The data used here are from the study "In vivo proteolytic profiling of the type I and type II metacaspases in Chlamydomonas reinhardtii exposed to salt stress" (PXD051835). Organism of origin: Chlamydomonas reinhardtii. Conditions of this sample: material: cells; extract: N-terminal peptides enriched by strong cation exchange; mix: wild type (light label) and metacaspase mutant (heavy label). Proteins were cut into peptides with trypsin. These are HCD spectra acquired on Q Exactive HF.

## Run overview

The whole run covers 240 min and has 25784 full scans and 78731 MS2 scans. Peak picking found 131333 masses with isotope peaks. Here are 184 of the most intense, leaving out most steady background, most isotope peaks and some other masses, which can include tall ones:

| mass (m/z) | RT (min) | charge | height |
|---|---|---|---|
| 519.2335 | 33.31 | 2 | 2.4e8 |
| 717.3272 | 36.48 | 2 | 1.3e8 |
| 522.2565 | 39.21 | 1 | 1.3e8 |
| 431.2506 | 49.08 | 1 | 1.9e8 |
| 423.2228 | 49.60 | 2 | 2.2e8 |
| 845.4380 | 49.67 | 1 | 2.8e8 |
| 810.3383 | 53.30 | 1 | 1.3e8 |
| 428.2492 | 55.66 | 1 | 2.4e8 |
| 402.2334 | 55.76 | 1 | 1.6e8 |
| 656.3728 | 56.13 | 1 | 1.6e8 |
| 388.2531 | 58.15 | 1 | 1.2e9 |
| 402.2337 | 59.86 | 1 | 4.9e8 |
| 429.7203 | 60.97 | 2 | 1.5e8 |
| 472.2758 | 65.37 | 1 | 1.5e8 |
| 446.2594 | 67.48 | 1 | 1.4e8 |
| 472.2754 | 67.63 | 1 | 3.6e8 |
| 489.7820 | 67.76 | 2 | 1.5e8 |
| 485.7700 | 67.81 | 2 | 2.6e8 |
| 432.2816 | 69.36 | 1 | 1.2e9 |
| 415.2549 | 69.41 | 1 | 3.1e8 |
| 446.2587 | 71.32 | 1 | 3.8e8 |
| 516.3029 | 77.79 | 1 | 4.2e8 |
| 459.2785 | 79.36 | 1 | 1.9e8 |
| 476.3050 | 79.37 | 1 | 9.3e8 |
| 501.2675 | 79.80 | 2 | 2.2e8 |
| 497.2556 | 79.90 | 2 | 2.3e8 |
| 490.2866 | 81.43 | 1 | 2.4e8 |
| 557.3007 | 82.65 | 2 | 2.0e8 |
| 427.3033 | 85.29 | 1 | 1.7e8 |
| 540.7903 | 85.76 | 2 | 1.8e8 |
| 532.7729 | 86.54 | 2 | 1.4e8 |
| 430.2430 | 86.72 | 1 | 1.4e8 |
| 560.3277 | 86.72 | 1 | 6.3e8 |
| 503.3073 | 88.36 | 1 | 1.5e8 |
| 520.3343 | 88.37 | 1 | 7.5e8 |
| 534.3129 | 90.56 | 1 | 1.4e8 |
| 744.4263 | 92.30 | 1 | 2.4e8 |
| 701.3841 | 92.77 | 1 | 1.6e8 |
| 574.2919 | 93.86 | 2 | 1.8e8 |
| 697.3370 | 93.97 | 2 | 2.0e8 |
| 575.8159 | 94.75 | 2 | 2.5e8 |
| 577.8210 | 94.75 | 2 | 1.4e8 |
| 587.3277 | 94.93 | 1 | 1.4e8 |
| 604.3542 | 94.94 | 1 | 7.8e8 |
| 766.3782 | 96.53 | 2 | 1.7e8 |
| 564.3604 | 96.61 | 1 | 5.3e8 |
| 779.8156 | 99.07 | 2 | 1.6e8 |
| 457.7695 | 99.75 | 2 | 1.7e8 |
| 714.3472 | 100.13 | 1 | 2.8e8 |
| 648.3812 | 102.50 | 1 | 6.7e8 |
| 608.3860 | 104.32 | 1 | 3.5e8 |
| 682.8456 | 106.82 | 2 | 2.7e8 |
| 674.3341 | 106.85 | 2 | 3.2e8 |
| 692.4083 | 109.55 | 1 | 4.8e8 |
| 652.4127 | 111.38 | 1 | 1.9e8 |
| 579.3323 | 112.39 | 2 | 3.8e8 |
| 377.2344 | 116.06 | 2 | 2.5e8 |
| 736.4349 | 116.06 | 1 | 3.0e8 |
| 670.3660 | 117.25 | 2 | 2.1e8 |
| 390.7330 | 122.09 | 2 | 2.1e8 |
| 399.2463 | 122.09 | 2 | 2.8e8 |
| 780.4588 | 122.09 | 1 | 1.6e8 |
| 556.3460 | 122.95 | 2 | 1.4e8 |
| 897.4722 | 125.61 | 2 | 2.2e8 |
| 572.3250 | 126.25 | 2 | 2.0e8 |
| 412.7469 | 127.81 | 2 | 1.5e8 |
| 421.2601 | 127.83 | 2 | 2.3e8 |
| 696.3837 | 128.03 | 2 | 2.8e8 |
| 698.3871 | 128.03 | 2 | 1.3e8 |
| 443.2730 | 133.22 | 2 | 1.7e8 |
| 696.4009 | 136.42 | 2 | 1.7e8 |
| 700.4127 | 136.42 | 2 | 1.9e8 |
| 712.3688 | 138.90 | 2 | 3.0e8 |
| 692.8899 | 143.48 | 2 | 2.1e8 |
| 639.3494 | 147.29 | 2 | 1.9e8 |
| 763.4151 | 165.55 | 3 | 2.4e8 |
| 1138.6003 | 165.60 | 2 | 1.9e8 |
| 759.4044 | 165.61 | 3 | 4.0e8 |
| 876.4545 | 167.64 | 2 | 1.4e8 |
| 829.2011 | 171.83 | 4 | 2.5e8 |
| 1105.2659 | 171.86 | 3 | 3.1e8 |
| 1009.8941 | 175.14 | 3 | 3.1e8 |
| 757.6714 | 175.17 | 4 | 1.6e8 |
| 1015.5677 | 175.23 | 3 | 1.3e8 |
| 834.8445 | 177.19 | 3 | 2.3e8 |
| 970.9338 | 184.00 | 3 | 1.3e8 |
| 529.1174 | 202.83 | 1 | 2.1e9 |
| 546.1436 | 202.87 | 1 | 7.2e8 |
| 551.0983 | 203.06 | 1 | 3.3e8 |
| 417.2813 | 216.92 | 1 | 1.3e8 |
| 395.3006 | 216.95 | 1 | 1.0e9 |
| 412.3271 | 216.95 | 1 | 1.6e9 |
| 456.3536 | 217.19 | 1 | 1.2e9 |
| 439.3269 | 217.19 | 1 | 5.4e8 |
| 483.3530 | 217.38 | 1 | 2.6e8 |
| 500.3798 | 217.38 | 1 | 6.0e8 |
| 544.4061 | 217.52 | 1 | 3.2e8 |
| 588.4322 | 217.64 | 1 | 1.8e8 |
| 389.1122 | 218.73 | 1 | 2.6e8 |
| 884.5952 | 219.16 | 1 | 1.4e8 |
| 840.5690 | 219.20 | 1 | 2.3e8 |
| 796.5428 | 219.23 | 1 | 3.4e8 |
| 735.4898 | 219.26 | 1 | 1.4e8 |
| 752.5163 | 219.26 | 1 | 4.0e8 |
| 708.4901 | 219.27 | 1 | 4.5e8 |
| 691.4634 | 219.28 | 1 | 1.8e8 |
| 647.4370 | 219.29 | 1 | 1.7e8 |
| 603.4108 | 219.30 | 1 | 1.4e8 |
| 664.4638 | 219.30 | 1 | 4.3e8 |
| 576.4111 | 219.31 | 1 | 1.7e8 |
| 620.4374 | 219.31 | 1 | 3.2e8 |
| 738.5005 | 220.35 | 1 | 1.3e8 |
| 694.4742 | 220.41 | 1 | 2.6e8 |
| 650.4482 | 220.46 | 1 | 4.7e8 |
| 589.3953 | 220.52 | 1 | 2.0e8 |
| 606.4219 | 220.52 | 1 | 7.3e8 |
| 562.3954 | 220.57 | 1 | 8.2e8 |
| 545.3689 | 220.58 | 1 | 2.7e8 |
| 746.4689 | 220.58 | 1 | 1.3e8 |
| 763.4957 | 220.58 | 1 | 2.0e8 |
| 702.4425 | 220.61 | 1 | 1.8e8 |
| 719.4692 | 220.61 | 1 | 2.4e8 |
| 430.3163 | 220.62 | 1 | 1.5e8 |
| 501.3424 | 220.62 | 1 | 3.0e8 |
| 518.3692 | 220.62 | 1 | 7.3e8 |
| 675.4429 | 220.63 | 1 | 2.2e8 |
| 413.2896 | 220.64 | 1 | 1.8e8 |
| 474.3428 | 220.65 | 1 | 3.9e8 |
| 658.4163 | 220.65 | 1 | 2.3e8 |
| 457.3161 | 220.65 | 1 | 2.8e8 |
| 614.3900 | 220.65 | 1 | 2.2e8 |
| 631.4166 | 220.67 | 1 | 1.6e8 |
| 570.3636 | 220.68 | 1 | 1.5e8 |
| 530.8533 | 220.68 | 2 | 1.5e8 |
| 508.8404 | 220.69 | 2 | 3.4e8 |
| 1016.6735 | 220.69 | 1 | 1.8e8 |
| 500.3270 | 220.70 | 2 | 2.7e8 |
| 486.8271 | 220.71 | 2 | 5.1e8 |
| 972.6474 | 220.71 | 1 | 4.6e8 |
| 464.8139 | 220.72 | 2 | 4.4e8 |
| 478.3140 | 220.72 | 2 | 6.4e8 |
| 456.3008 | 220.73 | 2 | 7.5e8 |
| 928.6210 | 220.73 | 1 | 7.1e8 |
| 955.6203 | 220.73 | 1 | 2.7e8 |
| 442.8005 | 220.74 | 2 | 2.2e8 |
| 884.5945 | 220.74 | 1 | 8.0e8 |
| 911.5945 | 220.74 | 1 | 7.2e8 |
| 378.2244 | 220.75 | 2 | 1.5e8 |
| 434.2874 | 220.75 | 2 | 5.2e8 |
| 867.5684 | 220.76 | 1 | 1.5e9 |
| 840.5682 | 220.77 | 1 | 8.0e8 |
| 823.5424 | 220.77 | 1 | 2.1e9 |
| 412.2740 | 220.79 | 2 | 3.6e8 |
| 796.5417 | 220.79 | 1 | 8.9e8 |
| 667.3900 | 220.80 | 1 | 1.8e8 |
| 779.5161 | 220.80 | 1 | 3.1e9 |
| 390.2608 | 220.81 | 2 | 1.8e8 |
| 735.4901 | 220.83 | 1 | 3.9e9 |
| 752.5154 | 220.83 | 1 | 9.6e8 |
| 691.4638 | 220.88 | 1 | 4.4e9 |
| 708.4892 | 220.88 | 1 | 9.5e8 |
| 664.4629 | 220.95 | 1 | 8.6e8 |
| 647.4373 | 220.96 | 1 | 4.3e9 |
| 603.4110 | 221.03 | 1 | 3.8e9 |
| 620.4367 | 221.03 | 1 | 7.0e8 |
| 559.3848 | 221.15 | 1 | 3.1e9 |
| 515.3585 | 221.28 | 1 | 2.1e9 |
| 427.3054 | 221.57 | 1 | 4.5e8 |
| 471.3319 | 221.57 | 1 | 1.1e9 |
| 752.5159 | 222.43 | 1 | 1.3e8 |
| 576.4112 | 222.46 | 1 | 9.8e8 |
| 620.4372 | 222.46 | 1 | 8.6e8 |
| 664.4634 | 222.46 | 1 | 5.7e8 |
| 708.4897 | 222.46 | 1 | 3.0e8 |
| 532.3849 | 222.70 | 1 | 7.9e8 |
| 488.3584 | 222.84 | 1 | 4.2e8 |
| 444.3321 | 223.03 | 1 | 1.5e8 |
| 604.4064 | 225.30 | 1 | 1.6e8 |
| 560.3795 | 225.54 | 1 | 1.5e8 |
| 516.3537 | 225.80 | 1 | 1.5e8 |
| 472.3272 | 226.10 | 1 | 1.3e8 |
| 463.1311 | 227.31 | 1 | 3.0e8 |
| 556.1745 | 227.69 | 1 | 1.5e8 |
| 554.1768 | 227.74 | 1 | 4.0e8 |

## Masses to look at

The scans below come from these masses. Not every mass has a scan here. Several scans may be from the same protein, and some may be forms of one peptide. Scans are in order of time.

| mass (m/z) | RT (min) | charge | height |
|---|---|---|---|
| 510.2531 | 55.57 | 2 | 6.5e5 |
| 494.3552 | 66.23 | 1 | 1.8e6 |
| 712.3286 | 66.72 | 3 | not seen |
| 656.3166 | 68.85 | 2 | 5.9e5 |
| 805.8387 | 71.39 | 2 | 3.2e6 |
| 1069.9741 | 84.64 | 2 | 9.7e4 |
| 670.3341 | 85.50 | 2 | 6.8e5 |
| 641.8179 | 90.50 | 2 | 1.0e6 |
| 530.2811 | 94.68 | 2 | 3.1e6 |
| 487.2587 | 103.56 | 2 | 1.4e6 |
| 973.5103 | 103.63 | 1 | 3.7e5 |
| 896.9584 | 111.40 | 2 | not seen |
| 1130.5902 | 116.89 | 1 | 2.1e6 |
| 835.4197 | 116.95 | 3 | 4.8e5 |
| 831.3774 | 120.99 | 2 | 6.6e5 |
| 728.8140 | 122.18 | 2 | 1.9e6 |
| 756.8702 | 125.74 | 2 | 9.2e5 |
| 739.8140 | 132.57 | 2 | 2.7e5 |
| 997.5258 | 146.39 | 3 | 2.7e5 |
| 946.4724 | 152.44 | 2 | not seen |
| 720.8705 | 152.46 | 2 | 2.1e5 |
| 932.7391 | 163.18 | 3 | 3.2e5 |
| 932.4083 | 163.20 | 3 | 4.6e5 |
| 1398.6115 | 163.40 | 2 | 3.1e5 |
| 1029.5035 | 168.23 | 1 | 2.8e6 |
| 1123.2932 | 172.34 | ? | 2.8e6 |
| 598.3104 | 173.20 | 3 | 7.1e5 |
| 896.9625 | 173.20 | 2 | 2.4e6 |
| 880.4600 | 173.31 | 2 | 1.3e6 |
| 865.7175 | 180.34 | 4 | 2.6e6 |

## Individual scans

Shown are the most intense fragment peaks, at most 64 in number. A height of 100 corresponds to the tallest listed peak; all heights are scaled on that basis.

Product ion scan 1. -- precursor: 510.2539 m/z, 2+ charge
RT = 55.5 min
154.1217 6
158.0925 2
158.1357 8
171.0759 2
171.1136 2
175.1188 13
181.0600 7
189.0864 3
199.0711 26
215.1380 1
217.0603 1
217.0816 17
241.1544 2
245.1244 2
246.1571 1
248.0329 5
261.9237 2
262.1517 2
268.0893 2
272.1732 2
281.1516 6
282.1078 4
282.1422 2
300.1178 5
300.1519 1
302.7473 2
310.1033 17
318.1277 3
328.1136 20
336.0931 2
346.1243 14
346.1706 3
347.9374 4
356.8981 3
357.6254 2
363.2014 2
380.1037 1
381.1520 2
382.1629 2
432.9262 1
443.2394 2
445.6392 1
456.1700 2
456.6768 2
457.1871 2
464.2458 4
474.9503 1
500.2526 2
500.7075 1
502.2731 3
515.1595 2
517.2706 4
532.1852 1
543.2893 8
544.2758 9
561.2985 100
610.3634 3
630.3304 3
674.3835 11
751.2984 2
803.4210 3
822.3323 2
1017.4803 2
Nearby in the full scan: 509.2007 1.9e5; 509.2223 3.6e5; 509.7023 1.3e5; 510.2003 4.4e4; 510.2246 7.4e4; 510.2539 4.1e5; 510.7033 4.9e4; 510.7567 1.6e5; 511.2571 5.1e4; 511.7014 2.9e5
Assigned peaks: 561.2985 -> y5 | 199.0711 -> b2-H2O | 328.1136 -> b3-H2O | 217.0816 -> b2 | 346.1243 -> b3 | 175.1188 -> y1 | 674.3835 -> y6 | 544.2758 -> y5-NH3 | 543.2893 -> y5-H2O | 281.1516 -> y5++ | 464.2458 -> y4 | 189.0864 -> a2 | 318.1277 -> a3 | 803.4210 -> y7 | 346.1706 -> y3-NH3 | 158.0925 -> y1-NH3 | 363.2014 -> y3 | 262.1517 -> y2 | 245.1244 -> y2-NH3
Candidates:
- (ac)-SSEIPTTSR (high)
Source protein: TauD/TfdA-like domain-containing protein (CHLRE_13g569400v5, A8HS86)

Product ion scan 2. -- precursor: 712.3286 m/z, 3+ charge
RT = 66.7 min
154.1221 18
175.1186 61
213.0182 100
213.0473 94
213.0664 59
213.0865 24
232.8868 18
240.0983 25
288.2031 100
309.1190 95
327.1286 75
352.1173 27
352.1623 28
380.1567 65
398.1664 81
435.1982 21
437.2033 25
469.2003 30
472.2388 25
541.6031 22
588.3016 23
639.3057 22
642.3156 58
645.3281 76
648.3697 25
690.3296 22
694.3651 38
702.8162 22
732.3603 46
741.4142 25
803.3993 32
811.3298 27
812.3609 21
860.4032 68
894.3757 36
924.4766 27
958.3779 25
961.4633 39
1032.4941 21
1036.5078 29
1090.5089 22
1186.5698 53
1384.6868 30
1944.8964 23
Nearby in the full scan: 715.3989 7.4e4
Assigned peaks: 288.2031 -> y2 | 309.1190 -> b3-H2O | 398.1664 -> b4 | 645.3281 -> y7 | 327.1286 -> b3 | 860.4032 -> y20-H2O++ | 380.1567 -> b4-H2O | 175.1186 -> y1 | 642.3156 -> y14++ | 1186.5698 -> y13 | 732.3603 -> y8 | 961.4633 -> y11 | 803.3993 -> y9 | 469.2003 -> b5 | 240.0983 -> b2 | 472.2388 -> y11-H2O++ | 213.0865 -> int. PD | 588.3016 -> y6 | 690.3296 -> y16-H2O++
Candidates:
- (pyro)-QQSAAGPDGGPPQTGASGGGADLR (high)
Source protein: NUC153 domain-containing protein (CHLRE_10g452500v5, A8I029)

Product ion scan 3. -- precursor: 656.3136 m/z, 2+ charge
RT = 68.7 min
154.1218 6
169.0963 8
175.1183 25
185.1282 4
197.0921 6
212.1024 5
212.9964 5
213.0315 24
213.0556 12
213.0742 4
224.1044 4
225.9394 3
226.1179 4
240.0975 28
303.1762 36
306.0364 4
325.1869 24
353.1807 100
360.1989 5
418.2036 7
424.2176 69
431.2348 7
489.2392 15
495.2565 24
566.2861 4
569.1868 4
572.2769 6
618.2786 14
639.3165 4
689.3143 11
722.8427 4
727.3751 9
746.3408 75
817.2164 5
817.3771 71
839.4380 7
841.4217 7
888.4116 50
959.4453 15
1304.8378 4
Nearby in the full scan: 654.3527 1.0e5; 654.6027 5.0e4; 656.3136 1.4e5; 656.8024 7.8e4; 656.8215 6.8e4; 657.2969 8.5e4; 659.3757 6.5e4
Assigned peaks: 353.1807 -> b3 | 746.3408 -> y8 | 817.3771 -> y9 | 424.2176 -> b4 | 888.4116 -> y10 | 303.1762 -> y3 | 240.0975 -> b2 | 175.1183 -> y1 | 325.1869 -> a3 | 495.2565 -> b5 | 959.4453 -> y11 | 489.2392 -> y5 | 618.2786 -> y6 | 689.3143 -> y7 | 418.2036 -> y4 | 212.1024 -> a2 | 185.1282 -> int. LA | 566.2861 -> b6
Candidates:
- (pyro)-QQLAAAGAEADAGR (high)
Source protein: Uncharacterized protein (CHLRE_12g507350v5, A0A2K3D2V0)

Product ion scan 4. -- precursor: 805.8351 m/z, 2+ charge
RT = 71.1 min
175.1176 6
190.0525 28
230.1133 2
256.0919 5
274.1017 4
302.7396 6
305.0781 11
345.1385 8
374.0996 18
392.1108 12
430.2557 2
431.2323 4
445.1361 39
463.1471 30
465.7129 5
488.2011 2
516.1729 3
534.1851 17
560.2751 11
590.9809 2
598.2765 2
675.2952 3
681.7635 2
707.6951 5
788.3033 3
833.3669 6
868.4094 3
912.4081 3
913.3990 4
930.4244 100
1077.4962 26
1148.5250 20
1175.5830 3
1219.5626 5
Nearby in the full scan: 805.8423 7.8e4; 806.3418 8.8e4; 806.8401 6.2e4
Assigned peaks: 930.4244 -> y8 | 445.1361 -> b4-H2O | 463.1471 -> b4 | 190.0525 -> b1 | 1077.4962 -> y9 | 1148.5250 -> y10 | 374.0996 -> b3-H2O | 534.1851 -> b5 | 392.1108 -> b3 | 305.0781 -> b2 | 560.2751 -> y4 | 345.1385 -> int. DSAA | 175.1176 -> y1 | 833.3669 -> y7 | 465.7129 -> y8++ | 1219.5626 -> y11 | 256.0919 -> int. DSA-H2O | 913.3990 -> y8-NH3 | 431.2323 -> y3 | 274.1017 -> int. DSA | 675.2952 -> y5 | 912.4081 -> y8-H2O | 516.1729 -> b5-H2O | 230.1133 -> int. SAA
Candidates:
- (ac)-M(ox)DSAAFPSADEQQR (high)
Source protein: Vacuolar protein sorting-associated protein 35 (CHLRE_01g029650v5, A0A2K3E6N4)

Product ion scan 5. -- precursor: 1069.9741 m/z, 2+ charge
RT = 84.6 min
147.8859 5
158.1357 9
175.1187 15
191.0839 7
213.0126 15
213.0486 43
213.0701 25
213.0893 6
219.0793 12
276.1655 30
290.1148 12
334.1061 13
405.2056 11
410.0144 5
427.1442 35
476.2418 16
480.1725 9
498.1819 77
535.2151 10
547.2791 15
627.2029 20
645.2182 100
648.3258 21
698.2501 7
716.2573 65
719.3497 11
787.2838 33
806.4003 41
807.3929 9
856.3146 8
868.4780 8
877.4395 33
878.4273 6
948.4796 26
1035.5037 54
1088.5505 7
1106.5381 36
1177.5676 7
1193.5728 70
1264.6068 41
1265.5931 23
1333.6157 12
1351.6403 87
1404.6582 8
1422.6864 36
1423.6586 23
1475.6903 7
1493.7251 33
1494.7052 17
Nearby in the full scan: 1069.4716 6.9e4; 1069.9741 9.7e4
Assigned peaks: 1351.6403 -> y15 | 498.1819 -> b5-NH3 | 1193.5728 -> y13 | 1035.5037 -> y11 | 806.4003 -> y8 | 1264.6068 -> y14 | 1106.5381 -> y12 | 1422.6864 -> y16 | 427.1442 -> b4-NH3 | 1493.7251 -> y17 | 877.4395 -> y9 | 276.1655 -> y2 | 948.4796 -> y10 | 648.3258 -> y6 | 476.2418 -> y4 | 547.2791 -> y5 | 175.1187 -> y1 | 1333.6157 -> y15-H2O | 405.2056 -> y3 | 1404.6582 -> y16-H2O | 1475.6903 -> y17-H2O | 1088.5505 -> y12-H2O
Candidates:
- QEADAMAASASASAASATAAETR (fairly high)
Source protein: Uncharacterized protein (CHLRE_07g336750v5, A0A2K3DKA0)

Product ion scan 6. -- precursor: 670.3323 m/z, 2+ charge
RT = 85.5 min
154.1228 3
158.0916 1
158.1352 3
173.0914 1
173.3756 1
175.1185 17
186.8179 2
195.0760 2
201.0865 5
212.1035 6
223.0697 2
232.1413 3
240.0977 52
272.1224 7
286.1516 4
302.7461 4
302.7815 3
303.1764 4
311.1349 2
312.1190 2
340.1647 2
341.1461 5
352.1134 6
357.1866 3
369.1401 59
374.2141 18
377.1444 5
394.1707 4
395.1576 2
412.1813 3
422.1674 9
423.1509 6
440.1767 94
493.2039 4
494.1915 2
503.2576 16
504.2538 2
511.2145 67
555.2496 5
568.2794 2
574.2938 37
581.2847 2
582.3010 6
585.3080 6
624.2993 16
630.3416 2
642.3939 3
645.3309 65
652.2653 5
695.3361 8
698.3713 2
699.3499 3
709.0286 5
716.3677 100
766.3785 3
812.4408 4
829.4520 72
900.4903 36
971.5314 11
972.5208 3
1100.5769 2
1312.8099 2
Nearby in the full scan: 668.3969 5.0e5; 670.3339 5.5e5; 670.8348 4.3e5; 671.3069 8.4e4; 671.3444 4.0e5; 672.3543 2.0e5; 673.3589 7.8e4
Assigned peaks: 716.3677 -> y7 | 440.1767 -> b4 | 829.4520 -> y8 | 511.2145 -> b5 | 645.3309 -> y6 | 369.1401 -> b3 | 240.0977 -> b2 | 574.2938 -> y5 | 900.4903 -> y9 | 374.2141 -> y3 | 175.1185 -> y1 | 624.2993 -> b6 | 503.2576 -> y4 | 971.5314 -> y10 | 422.1674 -> b4-H2O | 695.3361 -> b7 | 272.1224 -> int. EAA | 212.1035 -> a2 | 423.1509 -> b4-NH3 | 352.1134 -> b3-NH3 | 341.1461 -> a3 | 201.0865 -> int. EA | 286.1516 -> y2-NH3 | 303.1764 -> y2 | 493.2039 -> b5-H2O | 357.1866 -> y3-NH3 | 412.1813 -> a4 | 766.3785 -> b8 | 1100.5769 -> y11 | 223.0697 -> b2-NH3 | 494.1915 -> b5-NH3 | 158.0916 -> y1-NH3 | 173.0914 -> int. EA-CO
Candidates:
- (pyro)-QQEAALAAAEAQR (high)
Source protein: CBM20 domain-containing protein (CHLRE_12g492750v5, A0A2K3D1W5)

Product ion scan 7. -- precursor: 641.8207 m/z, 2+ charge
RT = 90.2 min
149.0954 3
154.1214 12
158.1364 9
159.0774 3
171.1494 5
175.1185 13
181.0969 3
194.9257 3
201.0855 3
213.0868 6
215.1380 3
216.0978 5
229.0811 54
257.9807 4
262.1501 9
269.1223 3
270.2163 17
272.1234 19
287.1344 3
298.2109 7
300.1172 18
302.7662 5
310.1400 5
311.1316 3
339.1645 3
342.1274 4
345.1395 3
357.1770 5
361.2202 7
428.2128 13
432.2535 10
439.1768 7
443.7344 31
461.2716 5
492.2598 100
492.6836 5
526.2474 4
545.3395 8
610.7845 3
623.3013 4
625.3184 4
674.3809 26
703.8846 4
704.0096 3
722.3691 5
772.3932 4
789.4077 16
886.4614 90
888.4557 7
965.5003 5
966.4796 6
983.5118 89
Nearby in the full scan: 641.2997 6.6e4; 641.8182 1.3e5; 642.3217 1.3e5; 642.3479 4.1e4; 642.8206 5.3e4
Assigned peaks: 492.2598 -> y9++ | 886.4614 -> y8 | 983.5118 -> y9 | 229.0811 -> b2 | 443.7344 -> y8++ | 674.3809 -> y6 | 272.1234 -> a3 | 300.1172 -> b3 | 789.4077 -> y7 | 175.1185 -> y1 | 432.2535 -> y4 | 262.1501 -> y2 | 545.3395 -> y5 | 361.2202 -> y3 | 966.4796 -> y9-NH3 | 213.0868 -> int. PD | 965.5003 -> y9-H2O | 310.1400 -> int. PPD | 623.3013 -> int. PPDELA | 342.1274 -> int. PDE | 526.2474 -> int. PDELA | 625.3184 -> int. PDELAV | 201.0855 -> a2
Candidates:
- (ac)-ADAPPDELAVSR (high)
Source protein: UBX domain-containing protein (CHLRE_03g200100v5, A0A2K3DZI1)

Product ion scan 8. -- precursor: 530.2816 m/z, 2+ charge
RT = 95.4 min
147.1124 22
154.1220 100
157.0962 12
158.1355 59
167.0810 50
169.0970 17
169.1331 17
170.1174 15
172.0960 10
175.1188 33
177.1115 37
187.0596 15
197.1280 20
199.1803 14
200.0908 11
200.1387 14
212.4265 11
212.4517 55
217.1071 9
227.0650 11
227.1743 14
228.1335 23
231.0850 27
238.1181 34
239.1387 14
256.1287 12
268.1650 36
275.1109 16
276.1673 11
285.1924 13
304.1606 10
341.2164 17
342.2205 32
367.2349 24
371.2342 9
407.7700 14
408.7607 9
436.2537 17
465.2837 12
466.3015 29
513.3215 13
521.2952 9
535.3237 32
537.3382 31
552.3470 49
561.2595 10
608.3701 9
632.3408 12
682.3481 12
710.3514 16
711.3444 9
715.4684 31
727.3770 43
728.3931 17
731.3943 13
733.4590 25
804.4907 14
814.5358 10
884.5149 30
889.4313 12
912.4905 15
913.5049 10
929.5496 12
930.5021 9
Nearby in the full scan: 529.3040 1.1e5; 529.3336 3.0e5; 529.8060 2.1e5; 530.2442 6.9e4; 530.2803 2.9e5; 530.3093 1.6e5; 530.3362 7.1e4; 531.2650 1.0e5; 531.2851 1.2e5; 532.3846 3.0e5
Assigned peaks: nothing assigned
Candidates: no reliable match

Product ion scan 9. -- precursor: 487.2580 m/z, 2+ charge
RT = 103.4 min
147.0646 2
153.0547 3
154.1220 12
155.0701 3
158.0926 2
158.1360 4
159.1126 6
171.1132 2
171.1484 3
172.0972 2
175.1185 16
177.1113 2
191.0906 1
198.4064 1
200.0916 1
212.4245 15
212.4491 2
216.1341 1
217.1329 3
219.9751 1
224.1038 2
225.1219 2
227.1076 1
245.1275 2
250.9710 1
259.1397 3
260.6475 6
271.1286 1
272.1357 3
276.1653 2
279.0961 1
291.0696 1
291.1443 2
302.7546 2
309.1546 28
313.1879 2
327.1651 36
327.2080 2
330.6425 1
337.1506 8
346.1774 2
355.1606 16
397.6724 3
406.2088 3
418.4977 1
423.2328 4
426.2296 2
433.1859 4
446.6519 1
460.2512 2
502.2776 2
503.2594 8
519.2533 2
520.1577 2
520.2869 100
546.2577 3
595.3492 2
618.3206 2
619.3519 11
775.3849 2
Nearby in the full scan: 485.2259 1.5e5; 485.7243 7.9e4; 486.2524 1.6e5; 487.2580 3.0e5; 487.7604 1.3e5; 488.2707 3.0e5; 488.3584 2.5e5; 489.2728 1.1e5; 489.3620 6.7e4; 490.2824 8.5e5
Assigned peaks: 520.2869 -> y4 | 327.1651 -> a4 | 355.1606 -> b4 | 175.1185 -> y1 | 619.3519 -> y5 | 503.2594 -> y4-NH3 | 337.1506 -> b4-H2O | 260.6475 -> y4++ | 423.2328 -> y3 | 217.1329 -> int. PF-CO | 259.1397 -> y2-NH3 | 406.2088 -> y3-NH3 | 158.0926 -> y1-NH3 | 346.1774 -> int. PFT | 245.1275 -> int. PF | 276.1653 -> y2 | 502.2776 -> y4-H2O
Candidates:
- (pyro)-QGSVVPFTR (high)
Source protein: TauD/TfdA-like domain-containing protein (CHLRE_13g569400v5, A8HS86)

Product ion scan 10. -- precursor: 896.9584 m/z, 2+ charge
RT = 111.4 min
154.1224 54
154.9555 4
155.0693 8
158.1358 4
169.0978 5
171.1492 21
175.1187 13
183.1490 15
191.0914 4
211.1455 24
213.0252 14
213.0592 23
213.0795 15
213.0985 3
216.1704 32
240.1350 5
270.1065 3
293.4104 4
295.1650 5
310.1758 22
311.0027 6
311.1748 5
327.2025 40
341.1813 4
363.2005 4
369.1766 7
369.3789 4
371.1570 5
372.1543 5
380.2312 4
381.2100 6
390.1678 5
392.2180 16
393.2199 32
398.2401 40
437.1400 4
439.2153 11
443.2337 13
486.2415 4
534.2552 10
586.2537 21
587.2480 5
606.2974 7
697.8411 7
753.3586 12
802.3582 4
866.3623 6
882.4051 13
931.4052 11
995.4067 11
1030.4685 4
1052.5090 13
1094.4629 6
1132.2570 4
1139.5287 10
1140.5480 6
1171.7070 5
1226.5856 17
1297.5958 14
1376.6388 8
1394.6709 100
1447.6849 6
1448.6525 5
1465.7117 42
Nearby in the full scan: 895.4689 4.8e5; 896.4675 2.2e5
Assigned peaks: 1394.6709 -> y13 | 1465.7117 -> y14 | 1226.5856 -> y11 | 1297.5958 -> y12 | 882.4051 -> y7 | 175.1187 -> y1 | 443.2337 -> y4 | 1052.5090 -> y9 | 753.3586 -> y6 | 1139.5287 -> y10 | 1376.6388 -> y13-H2O | 606.2974 -> y5 | 697.8411 -> y13++ | 1447.6849 -> y14-H2O | 311.1748 -> b3-NH3 | 1448.6525 -> y14-NH3 | 240.1350 -> int. APA
Candidates:
- AKQAPASSGIEFYGPNR (high)
Source protein: Chlorophyll a-b binding protein, chloroplastic (LhcII-1.3, Q93WL4)

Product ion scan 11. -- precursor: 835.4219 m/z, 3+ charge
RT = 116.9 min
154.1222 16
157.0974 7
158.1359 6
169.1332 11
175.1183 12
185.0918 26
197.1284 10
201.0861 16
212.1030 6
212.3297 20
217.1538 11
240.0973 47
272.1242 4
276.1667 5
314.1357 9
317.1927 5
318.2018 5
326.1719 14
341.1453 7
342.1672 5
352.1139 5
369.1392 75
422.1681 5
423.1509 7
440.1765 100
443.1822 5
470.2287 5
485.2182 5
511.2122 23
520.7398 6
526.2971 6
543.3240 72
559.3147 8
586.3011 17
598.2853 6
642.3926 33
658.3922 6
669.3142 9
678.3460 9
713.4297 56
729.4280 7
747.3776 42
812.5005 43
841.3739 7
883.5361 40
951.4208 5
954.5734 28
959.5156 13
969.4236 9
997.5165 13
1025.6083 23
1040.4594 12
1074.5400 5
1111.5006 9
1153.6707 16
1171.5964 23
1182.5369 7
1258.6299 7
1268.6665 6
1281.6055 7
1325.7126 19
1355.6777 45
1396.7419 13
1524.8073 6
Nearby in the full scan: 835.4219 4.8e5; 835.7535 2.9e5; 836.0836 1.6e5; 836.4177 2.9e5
Assigned peaks: 440.1765 -> b4 | 369.1392 -> b3 | 543.3240 -> y5 | 713.4297 -> y7 | 240.0973 -> b2 | 812.5005 -> y8 | 883.5361 -> y9 | 642.3926 -> y6 | 954.5734 -> y10 | 511.2122 -> b5 | 1025.6083 -> y11 | 1325.7126 -> y15 | 201.0861 -> int. EA | 1153.6707 -> y13 | 326.1719 -> int. PVE | 997.5165 -> y23++ | 1396.7419 -> y16 | 175.1183 -> y1 | 169.1332 -> int. PV-CO | 197.1284 -> int. PV | 423.1509 -> b4-NH3 | 341.1453 -> a3 | 1524.8073 -> y18 | 212.1030 -> a2 | 526.2971 -> y5-NH3 | 352.1139 -> b3-NH3 | 422.1681 -> b4-H2O | 276.1667 -> y2 | 272.1242 -> int. EAA
Candidates:
- (pyro)-QQEAAPVEGSGAAGDGAAAAVAVPAVTR (high)
Source protein: Uncharacterized protein (CHLRE_10g432750v5, A0A2K3D9Z6)

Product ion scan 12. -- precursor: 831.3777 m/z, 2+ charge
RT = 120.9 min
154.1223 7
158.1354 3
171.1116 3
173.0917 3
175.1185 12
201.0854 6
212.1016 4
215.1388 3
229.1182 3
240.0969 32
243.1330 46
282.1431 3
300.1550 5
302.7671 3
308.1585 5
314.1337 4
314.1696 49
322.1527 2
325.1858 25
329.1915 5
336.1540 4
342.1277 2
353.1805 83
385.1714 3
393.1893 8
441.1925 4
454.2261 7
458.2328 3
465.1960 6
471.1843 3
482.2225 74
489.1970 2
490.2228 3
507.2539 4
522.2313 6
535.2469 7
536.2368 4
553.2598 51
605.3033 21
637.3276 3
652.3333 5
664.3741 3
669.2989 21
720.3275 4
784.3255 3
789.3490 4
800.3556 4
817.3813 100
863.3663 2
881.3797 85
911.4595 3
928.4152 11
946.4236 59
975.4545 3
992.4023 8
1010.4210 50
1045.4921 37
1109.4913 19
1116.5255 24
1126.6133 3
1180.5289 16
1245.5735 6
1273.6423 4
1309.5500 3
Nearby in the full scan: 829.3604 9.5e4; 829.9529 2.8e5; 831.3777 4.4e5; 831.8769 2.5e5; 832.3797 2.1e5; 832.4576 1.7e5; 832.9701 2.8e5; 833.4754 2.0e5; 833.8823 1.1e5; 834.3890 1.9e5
Assigned peaks: 817.3813 -> y7-CH4SO | 881.3797 -> y7 | 353.1805 -> b3 | 482.2225 -> b4 | 946.4236 -> y8-CH4SO | 553.2598 -> b5 | 1010.4210 -> y8 | 314.1696 -> int. LEA | 243.1330 -> int. LE | 1045.4921 -> y9-CH4SO | 240.0969 -> b2 | 325.1858 -> a3 | 1116.5255 -> y10-CH4SO | 605.3033 -> y5-CH4SO | 669.2989 -> y5 | 1109.4913 -> y9 | 1180.5289 -> y10 | 175.1185 -> y1 | 992.4023 -> y8-H2O | 393.1893 -> y3 | 535.2469 -> b5-H2O | 454.2261 -> a4 | 465.1960 -> b4-NH3 | 1245.5735 -> y11-CH4SO | 201.0854 -> int. EA | 522.2313 -> y4 | 329.1915 -> y3-CH4SO | 652.3333 -> b6 | 300.1550 -> int. EAV | 336.1540 -> b3-NH3 | 536.2368 -> b5-NH3 | 441.1925 -> y7++ | 720.3275 -> y6-CH4SO | 212.1016 -> a2 | 784.3255 -> y6 | 173.0917 -> int. EA-CO | 171.1116 -> int. AV | 229.1182 -> int. VE | 458.2328 -> y4-CH4SO | 215.1388 -> int. LE-CO | 282.1431 -> int. EAV-H2O | 863.3663 -> y7-H2O | 489.1970 -> int. EPDF | 322.1527 -> y2 | 342.1277 -> int. EPD
Candidates:
- (pyro)-QQLEAVEPDFEAM(ox)R (high)
Source protein: Uncharacterized protein (CHLRE_06g278261v5, A8J8V1)

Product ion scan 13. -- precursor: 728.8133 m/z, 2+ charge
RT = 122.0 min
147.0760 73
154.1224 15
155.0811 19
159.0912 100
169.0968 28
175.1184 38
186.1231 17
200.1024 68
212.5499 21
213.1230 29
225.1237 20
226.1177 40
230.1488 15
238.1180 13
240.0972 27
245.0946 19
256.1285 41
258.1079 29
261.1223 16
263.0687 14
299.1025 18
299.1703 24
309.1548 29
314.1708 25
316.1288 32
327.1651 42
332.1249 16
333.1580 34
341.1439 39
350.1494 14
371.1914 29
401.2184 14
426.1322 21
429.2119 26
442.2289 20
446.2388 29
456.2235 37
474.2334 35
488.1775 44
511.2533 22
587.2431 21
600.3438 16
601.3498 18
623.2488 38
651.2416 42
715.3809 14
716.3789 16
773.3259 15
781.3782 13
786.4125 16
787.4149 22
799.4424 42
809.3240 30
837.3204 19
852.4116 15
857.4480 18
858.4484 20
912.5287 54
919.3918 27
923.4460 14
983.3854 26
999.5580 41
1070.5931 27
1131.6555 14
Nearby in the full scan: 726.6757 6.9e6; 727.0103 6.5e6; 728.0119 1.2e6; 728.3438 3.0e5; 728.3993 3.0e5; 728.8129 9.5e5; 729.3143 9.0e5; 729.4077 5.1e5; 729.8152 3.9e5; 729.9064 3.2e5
Assigned peaks: 159.0912 -> immonium W | 147.0760 -> y1 | 488.1775 -> int. PQDM(ox) | 327.1651 -> b4 | 651.2416 -> int. PQDM(ox)Y | 256.1285 -> b3 | 226.1177 -> int. GPA | 341.1439 -> int. PQD | 456.2235 -> b5-H2O | 474.2334 -> b5 | 333.1580 -> y2 | 316.1288 -> y2-NH3 | 309.1548 -> b4-H2O | 446.2388 -> a5 | 919.3918 -> y7-CH4SO | 983.3854 -> y7 | 299.1703 -> a4 | 426.1322 -> int. DM(ox)Y | 837.3204 -> int. PQDM(ox)YW | 238.1180 -> b3-H2O
Candidates:
- TGPAFPQDM(ox)YWQ (fairly high)
Source protein: Uncharacterized protein (CHLRE_09g402100v5, A8J1J3)

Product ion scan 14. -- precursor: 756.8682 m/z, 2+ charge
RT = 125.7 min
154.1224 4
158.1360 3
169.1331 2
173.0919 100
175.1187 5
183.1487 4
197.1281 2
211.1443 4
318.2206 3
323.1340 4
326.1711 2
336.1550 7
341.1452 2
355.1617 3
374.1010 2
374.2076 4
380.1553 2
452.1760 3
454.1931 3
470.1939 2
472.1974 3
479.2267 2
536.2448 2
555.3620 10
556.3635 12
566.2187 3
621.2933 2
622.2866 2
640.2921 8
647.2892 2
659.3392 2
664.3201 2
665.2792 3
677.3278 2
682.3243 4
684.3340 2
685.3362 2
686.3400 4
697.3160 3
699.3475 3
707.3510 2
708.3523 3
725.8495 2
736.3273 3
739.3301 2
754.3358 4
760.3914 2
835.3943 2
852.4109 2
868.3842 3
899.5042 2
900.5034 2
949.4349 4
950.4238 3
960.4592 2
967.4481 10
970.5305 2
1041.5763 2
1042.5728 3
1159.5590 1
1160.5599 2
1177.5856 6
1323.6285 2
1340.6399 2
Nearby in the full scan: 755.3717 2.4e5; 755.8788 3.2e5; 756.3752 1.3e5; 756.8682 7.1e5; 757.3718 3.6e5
Assigned peaks: 173.0919 -> y2 | 967.4481 -> b11 | 336.1550 -> y3 | 1177.5856 -> b13 | 183.1487 -> int. PL-CO | 949.4349 -> b11-H2O | 211.1443 -> int. PL | 374.2076 -> int. PLY | 682.3243 -> b8 | 665.2792 -> b8-NH3 | 950.4238 -> b11-NH3 | 355.1617 -> int. PAGE | 835.3943 -> b10-NH3 | 1160.5599 -> b13-NH3 | 852.4109 -> b10 | 1340.6399 -> b14 | 739.3301 -> b9 | 479.2267 -> b6-NH3 | 536.2448 -> b7-NH3 | 326.1711 -> int. LDP | 960.4592 -> y9 | 1323.6285 -> b14-NH3 | 1159.5590 -> b13-H2O
Candidates:
- VNGGPAGEGLDPLYPG (fairly high)
Source protein: Chlorophyll a-b binding protein, chloroplastic (LhcII-1.3, Q93WL4)

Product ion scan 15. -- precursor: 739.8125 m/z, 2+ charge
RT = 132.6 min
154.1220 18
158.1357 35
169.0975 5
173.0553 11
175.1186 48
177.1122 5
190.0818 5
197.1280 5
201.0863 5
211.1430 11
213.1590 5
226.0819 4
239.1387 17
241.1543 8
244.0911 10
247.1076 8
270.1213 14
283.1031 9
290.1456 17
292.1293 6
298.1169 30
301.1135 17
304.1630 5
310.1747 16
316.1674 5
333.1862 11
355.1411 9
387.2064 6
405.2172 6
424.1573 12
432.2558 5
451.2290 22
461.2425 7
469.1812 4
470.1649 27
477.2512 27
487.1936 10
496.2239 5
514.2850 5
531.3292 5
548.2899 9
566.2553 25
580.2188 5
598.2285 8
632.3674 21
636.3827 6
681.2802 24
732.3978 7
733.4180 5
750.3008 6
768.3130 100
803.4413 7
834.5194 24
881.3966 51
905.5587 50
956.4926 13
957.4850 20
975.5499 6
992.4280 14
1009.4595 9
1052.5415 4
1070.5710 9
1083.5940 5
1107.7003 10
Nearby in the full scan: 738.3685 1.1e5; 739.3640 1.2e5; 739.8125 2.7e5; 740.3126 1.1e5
Assigned peaks: 768.3130 -> y6 | 881.3966 -> y7 | 175.1186 -> y1 | 298.1169 -> b2 | 470.1649 -> b4 | 566.2553 -> y4 | 681.2802 -> y5 | 451.2290 -> y3 | 301.1135 -> int. GDQ | 270.1213 -> a2 | 992.4280 -> y8-NH3 | 173.0553 -> int. GD | 244.0911 -> int. DQ | 487.1936 -> int. WGDQ | 1009.4595 -> y8 | 355.1411 -> b3 | 598.2285 -> b5 | 750.3008 -> y6-H2O | 304.1630 -> y2 | 496.2239 -> y8-H2O++ | 580.2188 -> b5-H2O
Candidates:
- (pyro)-QWGDQLSDDFER (high)
Source protein: Uncharacterized protein (CHLRE_08g367300v5, A0A2K3DGY3)

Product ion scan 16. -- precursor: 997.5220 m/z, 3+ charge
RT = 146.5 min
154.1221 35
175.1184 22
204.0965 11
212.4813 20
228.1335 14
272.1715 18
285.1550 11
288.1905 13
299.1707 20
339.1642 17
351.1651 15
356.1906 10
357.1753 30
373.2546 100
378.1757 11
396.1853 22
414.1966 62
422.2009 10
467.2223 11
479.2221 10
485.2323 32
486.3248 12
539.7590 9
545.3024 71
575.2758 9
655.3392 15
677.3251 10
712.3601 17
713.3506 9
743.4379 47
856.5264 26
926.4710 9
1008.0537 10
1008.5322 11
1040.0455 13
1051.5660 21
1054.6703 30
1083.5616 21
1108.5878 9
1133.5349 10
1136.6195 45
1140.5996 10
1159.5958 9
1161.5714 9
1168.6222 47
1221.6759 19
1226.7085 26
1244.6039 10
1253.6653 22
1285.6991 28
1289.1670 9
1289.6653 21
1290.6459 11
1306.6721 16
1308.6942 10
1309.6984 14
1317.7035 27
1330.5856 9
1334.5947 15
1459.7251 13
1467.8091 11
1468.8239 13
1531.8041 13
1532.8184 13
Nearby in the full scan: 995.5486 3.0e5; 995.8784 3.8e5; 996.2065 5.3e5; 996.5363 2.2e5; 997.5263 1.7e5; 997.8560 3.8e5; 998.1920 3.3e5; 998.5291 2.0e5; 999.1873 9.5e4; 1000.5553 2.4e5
Assigned peaks: nothing assigned
Candidates: unknown

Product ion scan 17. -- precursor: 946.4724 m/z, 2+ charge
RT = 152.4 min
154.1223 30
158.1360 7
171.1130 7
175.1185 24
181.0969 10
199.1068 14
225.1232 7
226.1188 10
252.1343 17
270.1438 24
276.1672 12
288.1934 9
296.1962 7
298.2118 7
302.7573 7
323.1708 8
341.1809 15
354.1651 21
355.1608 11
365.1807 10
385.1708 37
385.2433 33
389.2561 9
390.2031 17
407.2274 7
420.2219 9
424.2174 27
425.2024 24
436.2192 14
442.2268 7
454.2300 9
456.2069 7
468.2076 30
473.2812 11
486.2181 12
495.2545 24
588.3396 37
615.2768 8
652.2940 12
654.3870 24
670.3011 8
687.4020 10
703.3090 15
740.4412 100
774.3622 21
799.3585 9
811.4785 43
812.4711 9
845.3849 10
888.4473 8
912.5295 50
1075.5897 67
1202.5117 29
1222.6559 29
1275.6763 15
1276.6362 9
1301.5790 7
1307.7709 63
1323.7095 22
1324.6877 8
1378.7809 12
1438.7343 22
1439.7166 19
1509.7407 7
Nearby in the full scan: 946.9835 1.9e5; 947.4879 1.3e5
Assigned peaks: 740.4412 -> y8 | 1075.5897 -> y11 | 912.5295 -> y10 | 811.4785 -> y9 | 385.1708 -> int. PTAD | 1222.6559 -> y12 | 270.1438 -> int. APT | 175.1185 -> y1 | 1438.7343 -> y14 | 1323.7095 -> y13 | 252.1343 -> int. APT-H2O | 341.1809 -> int. APTA | 436.2192 -> b5-H2O | 652.2940 -> b7-H2O | 486.2181 -> int. PTADT | 473.2812 -> y5 | 226.1188 -> int. APG | 365.1807 -> b4-H2O | 799.3585 -> b8-H2O | 454.2300 -> b5 | 670.3011 -> b7
Candidates:
- (ac)-AAPTADTFYTAPGLGAGLR (high)
Source protein: Uncharacterized protein (CHLRE_16g688650v5, A0A2K3CU52)

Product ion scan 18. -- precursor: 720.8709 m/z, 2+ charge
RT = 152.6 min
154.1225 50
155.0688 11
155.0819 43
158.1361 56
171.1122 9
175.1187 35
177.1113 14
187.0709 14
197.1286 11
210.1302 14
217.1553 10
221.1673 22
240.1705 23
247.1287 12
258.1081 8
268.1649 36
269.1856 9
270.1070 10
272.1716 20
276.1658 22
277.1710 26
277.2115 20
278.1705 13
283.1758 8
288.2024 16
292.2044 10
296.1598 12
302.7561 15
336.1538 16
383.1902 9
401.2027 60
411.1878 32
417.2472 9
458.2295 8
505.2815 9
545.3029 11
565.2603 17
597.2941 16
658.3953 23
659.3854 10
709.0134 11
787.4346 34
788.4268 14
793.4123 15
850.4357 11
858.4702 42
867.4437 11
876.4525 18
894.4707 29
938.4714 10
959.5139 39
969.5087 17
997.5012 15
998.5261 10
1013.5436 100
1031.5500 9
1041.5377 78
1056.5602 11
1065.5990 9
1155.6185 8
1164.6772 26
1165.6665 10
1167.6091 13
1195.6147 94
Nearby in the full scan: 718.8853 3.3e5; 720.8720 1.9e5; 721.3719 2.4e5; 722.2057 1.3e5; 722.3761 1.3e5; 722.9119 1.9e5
Assigned peaks: 858.4702 -> y7 | 959.5139 -> y8 | 268.1649 -> a3 | 175.1187 -> y1 | 787.4346 -> y6 | 411.1878 -> b4 | 658.3953 -> y5 | 565.2603 -> b6-H2O | 288.2024 -> y2 | 296.1598 -> b3 | 545.3029 -> y4 | 197.1286 -> a2 | 383.1902 -> a4 | 417.2472 -> y3 | 258.1081 -> int. ADA
Candidates:
- (pyro)-QLADATAELQELR (high)
Source protein: Basal body protein 10 (BLD10, A8ID55)

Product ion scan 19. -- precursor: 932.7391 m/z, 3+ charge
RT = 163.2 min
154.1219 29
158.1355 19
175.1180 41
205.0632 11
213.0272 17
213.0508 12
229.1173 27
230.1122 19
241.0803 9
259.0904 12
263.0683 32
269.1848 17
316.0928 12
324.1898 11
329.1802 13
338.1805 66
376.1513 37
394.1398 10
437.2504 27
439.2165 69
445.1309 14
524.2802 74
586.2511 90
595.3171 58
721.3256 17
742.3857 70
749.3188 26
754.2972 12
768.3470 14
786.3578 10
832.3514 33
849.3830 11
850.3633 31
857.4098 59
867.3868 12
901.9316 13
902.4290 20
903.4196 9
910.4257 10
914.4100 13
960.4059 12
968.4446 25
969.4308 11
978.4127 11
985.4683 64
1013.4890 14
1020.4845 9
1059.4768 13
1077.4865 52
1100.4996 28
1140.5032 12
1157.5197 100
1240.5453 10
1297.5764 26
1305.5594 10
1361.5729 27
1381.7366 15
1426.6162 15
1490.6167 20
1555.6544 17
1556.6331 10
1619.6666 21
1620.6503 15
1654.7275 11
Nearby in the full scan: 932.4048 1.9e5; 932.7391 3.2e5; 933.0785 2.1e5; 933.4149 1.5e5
Assigned peaks: 1157.5197 -> y10 | 586.2511 -> b5-NH3 | 524.2802 -> y4 | 742.3857 -> y6 | 439.2165 -> b4-NH3 | 338.1805 -> y2 | 985.4683 -> y8 | 857.4098 -> y7 | 595.3171 -> y5 | 1077.4865 -> b9-NH3 | 175.1180 -> y1 | 376.1513 -> int. LDM(ox) | 263.0683 -> int. DM(ox) | 850.3633 -> b7-NH3 | 1100.4996 -> y9 | 437.2504 -> y3 | 229.1173 -> int. LD | 749.3188 -> b6-NH3 | 968.4446 -> y8-NH3 | 230.1122 -> int. TQ | 329.1802 -> int. TQV | 867.3868 -> b7 | 259.0904 -> int. EE | 849.3830 -> b7-H2O | 324.1898 -> b3-NH3 | 978.4127 -> b8-NH3 | 241.0803 -> int. EE-H2O
Candidates:
- QVLDM(ox)YTQVVEEGMGDQDFASVYR (fairly high)
Source protein: 3-hydroxyisobutyrate dehydrogenase (CHLRE_14g630859v5, A0A2K3CYQ5)

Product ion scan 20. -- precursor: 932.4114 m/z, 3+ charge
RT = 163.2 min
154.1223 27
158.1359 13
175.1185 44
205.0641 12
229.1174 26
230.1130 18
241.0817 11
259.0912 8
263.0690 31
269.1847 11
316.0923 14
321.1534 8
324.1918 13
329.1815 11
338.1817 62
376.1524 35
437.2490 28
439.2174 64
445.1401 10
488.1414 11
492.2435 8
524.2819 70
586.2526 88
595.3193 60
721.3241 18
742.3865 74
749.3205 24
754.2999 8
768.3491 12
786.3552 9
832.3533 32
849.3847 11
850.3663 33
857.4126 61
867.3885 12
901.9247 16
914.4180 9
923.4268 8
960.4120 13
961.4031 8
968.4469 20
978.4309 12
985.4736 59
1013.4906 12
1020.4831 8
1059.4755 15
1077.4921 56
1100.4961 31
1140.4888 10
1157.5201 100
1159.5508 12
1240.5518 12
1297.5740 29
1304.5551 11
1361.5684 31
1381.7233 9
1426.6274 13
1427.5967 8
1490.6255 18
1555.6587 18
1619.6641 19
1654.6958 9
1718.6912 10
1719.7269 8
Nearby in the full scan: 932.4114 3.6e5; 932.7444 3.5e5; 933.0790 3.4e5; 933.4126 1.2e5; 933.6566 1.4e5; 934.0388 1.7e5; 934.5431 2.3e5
Relative to scan 19, the neutral mass is about 0.98 Da lighter. Recurring here: scan 19's y3, y4, y5, y6, y7, y8, y9 and y10.
Assigned peaks: 1157.5201 -> y10 | 586.2526 -> b5 | 742.3865 -> y6 | 524.2819 -> y4 | 439.2174 -> b4 | 338.1817 -> y2 | 857.4126 -> y7 | 595.3193 -> y5 | 985.4736 -> y8 | 1077.4921 -> b9 | 175.1185 -> y1 | 376.1524 -> int. LDM(ox) | 850.3663 -> b7 | 832.3533 -> b7-H2O | 1361.5684 -> y12 | 263.0690 -> int. DM(ox) | 1100.4961 -> y9 | 1297.5740 -> y12-CH4SO | 437.2490 -> y3 | 229.1174 -> int. LD | 749.3205 -> b6 | 968.4469 -> y8-NH3 | 1619.6641 -> y14 | 1490.6255 -> y13 | 230.1130 -> int. TQ | 721.3241 -> a6 | 1555.6587 -> y14-CH4SO | 1059.4755 -> b9-H2O | 324.1918 -> b3 | 1426.6274 -> y13-CH4SO | 960.4120 -> b8-H2O | 1240.5518 -> y11-CH4SO | 1013.4906 -> b9-CH4SO | 205.0641 -> int. GM(ox) | 978.4309 -> b8 | 329.1815 -> int. TQV | 1304.5551 -> y11 | 241.0817 -> int. EE-H2O | 1140.4888 -> y10-NH3 | 914.4180 -> b8-CH4SO | 321.1534 -> y2-NH3 | 961.4031 -> b8-NH3 | 259.0912 -> int. EE | 492.2435 -> int. YTQV
Candidates:
- (pyro)-QVLDM(ox)YTQVVEEGM(ox)GDQDFASVYR (high)
Source protein: 3-hydroxyisobutyrate dehydrogenase (CHLRE_14g630859v5, A0A2K3CYQ5)

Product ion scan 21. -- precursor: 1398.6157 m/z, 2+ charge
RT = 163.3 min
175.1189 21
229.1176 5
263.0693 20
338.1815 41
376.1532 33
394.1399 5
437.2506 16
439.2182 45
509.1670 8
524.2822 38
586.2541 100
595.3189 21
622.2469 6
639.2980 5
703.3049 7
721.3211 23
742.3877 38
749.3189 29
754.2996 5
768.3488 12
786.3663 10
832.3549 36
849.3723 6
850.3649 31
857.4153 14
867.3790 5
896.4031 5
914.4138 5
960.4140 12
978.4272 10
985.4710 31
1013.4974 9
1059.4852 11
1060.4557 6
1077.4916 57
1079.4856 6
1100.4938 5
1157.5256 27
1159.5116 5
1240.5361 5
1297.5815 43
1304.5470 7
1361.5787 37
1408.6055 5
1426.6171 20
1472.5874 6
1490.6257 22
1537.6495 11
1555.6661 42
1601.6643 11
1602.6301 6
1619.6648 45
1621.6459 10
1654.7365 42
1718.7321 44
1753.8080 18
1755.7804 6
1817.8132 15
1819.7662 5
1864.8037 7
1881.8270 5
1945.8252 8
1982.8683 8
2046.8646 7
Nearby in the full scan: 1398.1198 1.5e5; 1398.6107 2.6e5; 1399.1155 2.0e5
Same neutral mass as scan 19, in a different charge state and at about the same time. A modification may sit on another residue here, which would move the fragments between the two sites. The peaks in common include that scan's y3, y4, y5, y6, y7, y8, y9 and y10.
Assigned peaks: 439.2182 -> b4-NH3 | 1619.6648 -> y14 | 1718.7321 -> y15 | 1297.5815 -> y12-CH4SO | 1654.7365 -> y15-CH4SO | 1555.6661 -> y14-CH4SO | 338.1815 -> y2 | 742.3877 -> y6 | 524.2822 -> y4 | 1361.5787 -> y12 | 985.4710 -> y8 | 1157.5256 -> y10 | 1490.6257 -> y13 | 175.1189 -> y1 | 595.3189 -> y5 | 1426.6171 -> y13-CH4SO | 1753.8080 -> y16-CH4SO | 437.2506 -> y3 | 1817.8132 -> y16 | 857.4153 -> y7 | 1601.6643 -> y14-H2O | 1304.5470 -> y11 | 1602.6301 -> y14-NH3 | 229.1176 -> int. LD | 1100.4938 -> y9
Candidates:
- QVLDMYTQVVEEGM(ox)GDQDFASVYR (high)
Source protein: 3-hydroxyisobutyrate dehydrogenase (CHLRE_14g630859v5, A0A2K3CYQ5)

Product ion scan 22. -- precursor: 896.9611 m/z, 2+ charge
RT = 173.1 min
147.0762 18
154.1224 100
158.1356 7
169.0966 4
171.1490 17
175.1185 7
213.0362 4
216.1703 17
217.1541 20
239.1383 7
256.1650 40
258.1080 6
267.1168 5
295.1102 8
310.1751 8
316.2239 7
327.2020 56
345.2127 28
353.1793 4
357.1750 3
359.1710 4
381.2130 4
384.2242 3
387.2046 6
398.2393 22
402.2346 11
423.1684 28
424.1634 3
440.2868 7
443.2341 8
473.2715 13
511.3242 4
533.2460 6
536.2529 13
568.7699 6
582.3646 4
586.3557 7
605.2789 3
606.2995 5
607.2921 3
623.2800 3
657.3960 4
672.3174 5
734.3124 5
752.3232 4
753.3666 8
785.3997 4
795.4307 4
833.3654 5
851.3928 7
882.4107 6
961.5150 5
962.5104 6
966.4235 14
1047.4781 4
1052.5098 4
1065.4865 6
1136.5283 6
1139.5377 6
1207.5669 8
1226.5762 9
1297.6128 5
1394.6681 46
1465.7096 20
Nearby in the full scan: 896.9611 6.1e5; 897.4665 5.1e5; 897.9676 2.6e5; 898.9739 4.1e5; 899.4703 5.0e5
The same precursor as scan 10, but 62 min later. Shared peaks include scan 10's y6, y7, y9, y10, y11, y12, y13 and y14.
Assigned peaks: 1394.6681 -> y13 | 1465.7096 -> y14 | 1226.5762 -> y11 | 443.2341 -> y4 | 753.3666 -> y6 | 175.1185 -> y1 | 1139.5377 -> y10 | 882.4107 -> y7 | 1297.6128 -> y12 | 606.2995 -> y5 | 1052.5098 -> y9 | 605.2789 -> y11-NH3++
Candidates:
- AKQAPASSGIEFYGPNR (high)
Source protein: Chlorophyll a-b binding protein, chloroplastic (LhcII-1.3, Q93WL4)

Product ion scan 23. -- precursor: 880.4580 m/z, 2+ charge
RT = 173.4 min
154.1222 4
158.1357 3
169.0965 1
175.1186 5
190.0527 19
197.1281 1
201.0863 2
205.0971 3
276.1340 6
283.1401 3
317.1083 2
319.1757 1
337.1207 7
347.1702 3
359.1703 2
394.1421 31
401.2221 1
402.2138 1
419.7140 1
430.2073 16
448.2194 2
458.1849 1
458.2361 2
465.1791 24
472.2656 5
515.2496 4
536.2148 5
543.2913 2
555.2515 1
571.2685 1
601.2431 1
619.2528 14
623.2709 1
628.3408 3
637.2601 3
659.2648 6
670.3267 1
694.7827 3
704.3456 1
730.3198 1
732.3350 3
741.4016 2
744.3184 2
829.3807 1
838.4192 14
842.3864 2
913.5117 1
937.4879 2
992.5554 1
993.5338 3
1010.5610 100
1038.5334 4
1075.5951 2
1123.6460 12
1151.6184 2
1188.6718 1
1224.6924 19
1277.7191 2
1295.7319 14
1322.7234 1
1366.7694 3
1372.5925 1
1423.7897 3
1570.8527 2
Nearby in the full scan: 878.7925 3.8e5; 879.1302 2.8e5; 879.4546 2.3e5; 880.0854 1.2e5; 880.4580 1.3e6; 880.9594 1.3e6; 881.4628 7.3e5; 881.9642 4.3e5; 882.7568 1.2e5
Assigned peaks: 1010.5610 -> y10 | 394.1421 -> b3 | 465.1791 -> b4 | 1224.6924 -> y12 | 190.0527 -> b1 | 619.2528 -> b6-H2O | 1295.7319 -> y13 | 1123.6460 -> y11 | 337.1207 -> b2 | 276.1340 -> int. FGA | 536.2148 -> b5 | 175.1186 -> y1 | 347.1702 -> int. FGAA | 1423.7897 -> y15 | 1366.7694 -> y14 | 993.5338 -> y10-NH3 | 628.3408 -> y6 | 637.2601 -> b6 | 205.0971 -> int. FG | 732.3350 -> b7-H2O | 1277.7191 -> y13-H2O | 1570.8527 -> y16 | 458.2361 -> y4 | 913.5117 -> y9 | 992.5554 -> y10-H2O | 169.0965 -> int. PA
Candidates:
- (ac)-M(ox)FGAATIPATLLGGPER (high)
Source protein: LysM domain-containing protein (CHLRE_01g024100v5, A8HQ13)

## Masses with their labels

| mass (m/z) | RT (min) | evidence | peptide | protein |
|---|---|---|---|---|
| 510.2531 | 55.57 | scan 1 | (ac)-SSEIPTTSR | TauD/TfdA-like domain-containing protein (A8HS86) |
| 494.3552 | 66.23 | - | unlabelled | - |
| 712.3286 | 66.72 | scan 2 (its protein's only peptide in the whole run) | (pyro)-QQSAAGPDGGPPQTGASGGGADLR | NUC153 domain-containing protein (A8I029) (rests on one peptide) |
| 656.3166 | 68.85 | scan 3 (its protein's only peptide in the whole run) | (pyro)-QQLAAAGAEADAGR | Uncharacterized protein (A0A2K3D2V0) (rests on one peptide) |
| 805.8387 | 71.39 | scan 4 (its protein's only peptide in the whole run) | (ac)-M(ox)DSAAFPSADEQQR | Vacuolar protein sorting-associated protein 35 (A0A2K3E6N4) (rests on one peptide) |
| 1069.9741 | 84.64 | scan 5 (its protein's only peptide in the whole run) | QEADAMAASASASAASATAAETR | Uncharacterized protein (A0A2K3DKA0) (rests on one peptide) |
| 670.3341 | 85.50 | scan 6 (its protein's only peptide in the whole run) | (pyro)-QQEAALAAAEAQR | CBM20 domain-containing protein (A0A2K3D1W5) (rests on one peptide) |
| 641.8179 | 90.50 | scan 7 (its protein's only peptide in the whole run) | (ac)-ADAPPDELAVSR | UBX domain-containing protein (A0A2K3DZI1) (rests on one peptide) |
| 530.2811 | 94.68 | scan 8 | unlabelled | - |
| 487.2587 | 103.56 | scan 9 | (pyro)-QGSVVPFTR | TauD/TfdA-like domain-containing protein (A8HS86) |
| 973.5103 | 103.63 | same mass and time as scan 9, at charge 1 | (pyro)-QGSVVPFTR | TauD/TfdA-like domain-containing protein (A8HS86) |
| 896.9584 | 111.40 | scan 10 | AKQAPASSGIEFYGPNR | LhcII-1.3 |
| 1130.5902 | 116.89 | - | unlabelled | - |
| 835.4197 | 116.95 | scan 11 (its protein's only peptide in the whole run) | (pyro)-QQEAAPVEGSGAAGDGAAAAVAVPAVTR | Uncharacterized protein (A0A2K3D9Z6) (rests on one peptide) |
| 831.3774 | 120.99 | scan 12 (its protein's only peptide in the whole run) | (pyro)-QQLEAVEPDFEAM(ox)R | Uncharacterized protein (A8J8V1) (rests on one peptide) |
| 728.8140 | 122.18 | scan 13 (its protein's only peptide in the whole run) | TGPAFPQDM(ox)YWQ | Uncharacterized protein (A8J1J3) (rests on one peptide) |
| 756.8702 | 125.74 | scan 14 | VNGGPAGEGLDPLYPG | LhcII-1.3 |
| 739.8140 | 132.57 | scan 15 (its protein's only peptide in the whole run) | (pyro)-QWGDQLSDDFER | Uncharacterized protein (A0A2K3DGY3) (rests on one peptide) |
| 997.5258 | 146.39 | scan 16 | unlabelled | - |
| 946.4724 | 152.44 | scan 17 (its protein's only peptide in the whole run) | (ac)-AAPTADTFYTAPGLGAGLR | Uncharacterized protein (A0A2K3CU52) (rests on one peptide) |
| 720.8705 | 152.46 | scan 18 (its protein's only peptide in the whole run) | (pyro)-QLADATAELQELR | BLD10 (rests on one peptide) |
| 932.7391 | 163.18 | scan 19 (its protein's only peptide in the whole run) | QVLDM(ox)YTQVVEEGMGDQDFASVYR | 3-hydroxyisobutyrate dehydrogenase (A0A2K3CYQ5) (rests on one peptide) |
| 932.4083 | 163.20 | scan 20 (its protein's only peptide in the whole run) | (pyro)-QVLDM(ox)YTQVVEEGM(ox)GDQDFASVYR | 3-hydroxyisobutyrate dehydrogenase (A0A2K3CYQ5) (rests on one peptide) |
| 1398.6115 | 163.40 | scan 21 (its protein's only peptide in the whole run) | QVLDMYTQVVEEGM(ox)GDQDFASVYR | 3-hydroxyisobutyrate dehydrogenase (A0A2K3CYQ5) (rests on one peptide) |
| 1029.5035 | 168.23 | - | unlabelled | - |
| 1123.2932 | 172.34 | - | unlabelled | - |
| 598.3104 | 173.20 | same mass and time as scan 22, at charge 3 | AKQAPASSGIEFYGPNR | LhcII-1.3 |
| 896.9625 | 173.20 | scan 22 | AKQAPASSGIEFYGPNR | LhcII-1.3 |
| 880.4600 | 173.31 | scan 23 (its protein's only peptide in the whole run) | (ac)-M(ox)FGAATIPATLLGGPER | LysM domain-containing protein (A8HQ13) (rests on one peptide) |
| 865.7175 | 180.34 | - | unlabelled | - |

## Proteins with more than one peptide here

- Scans 1 and 9: 2 peptides of TauD/TfdA-like domain-containing protein (CHLRE_13g569400v5, A8HS86). These scans cover residues 2-19 of its 362 residues.
- Scans 10, 14 and 22: 2 peptides of Chlorophyll a-b binding protein, chloroplastic (LhcII-1.3, Q93WL4). These scans cover residues 29-45 and 168-183 of its 257 residues.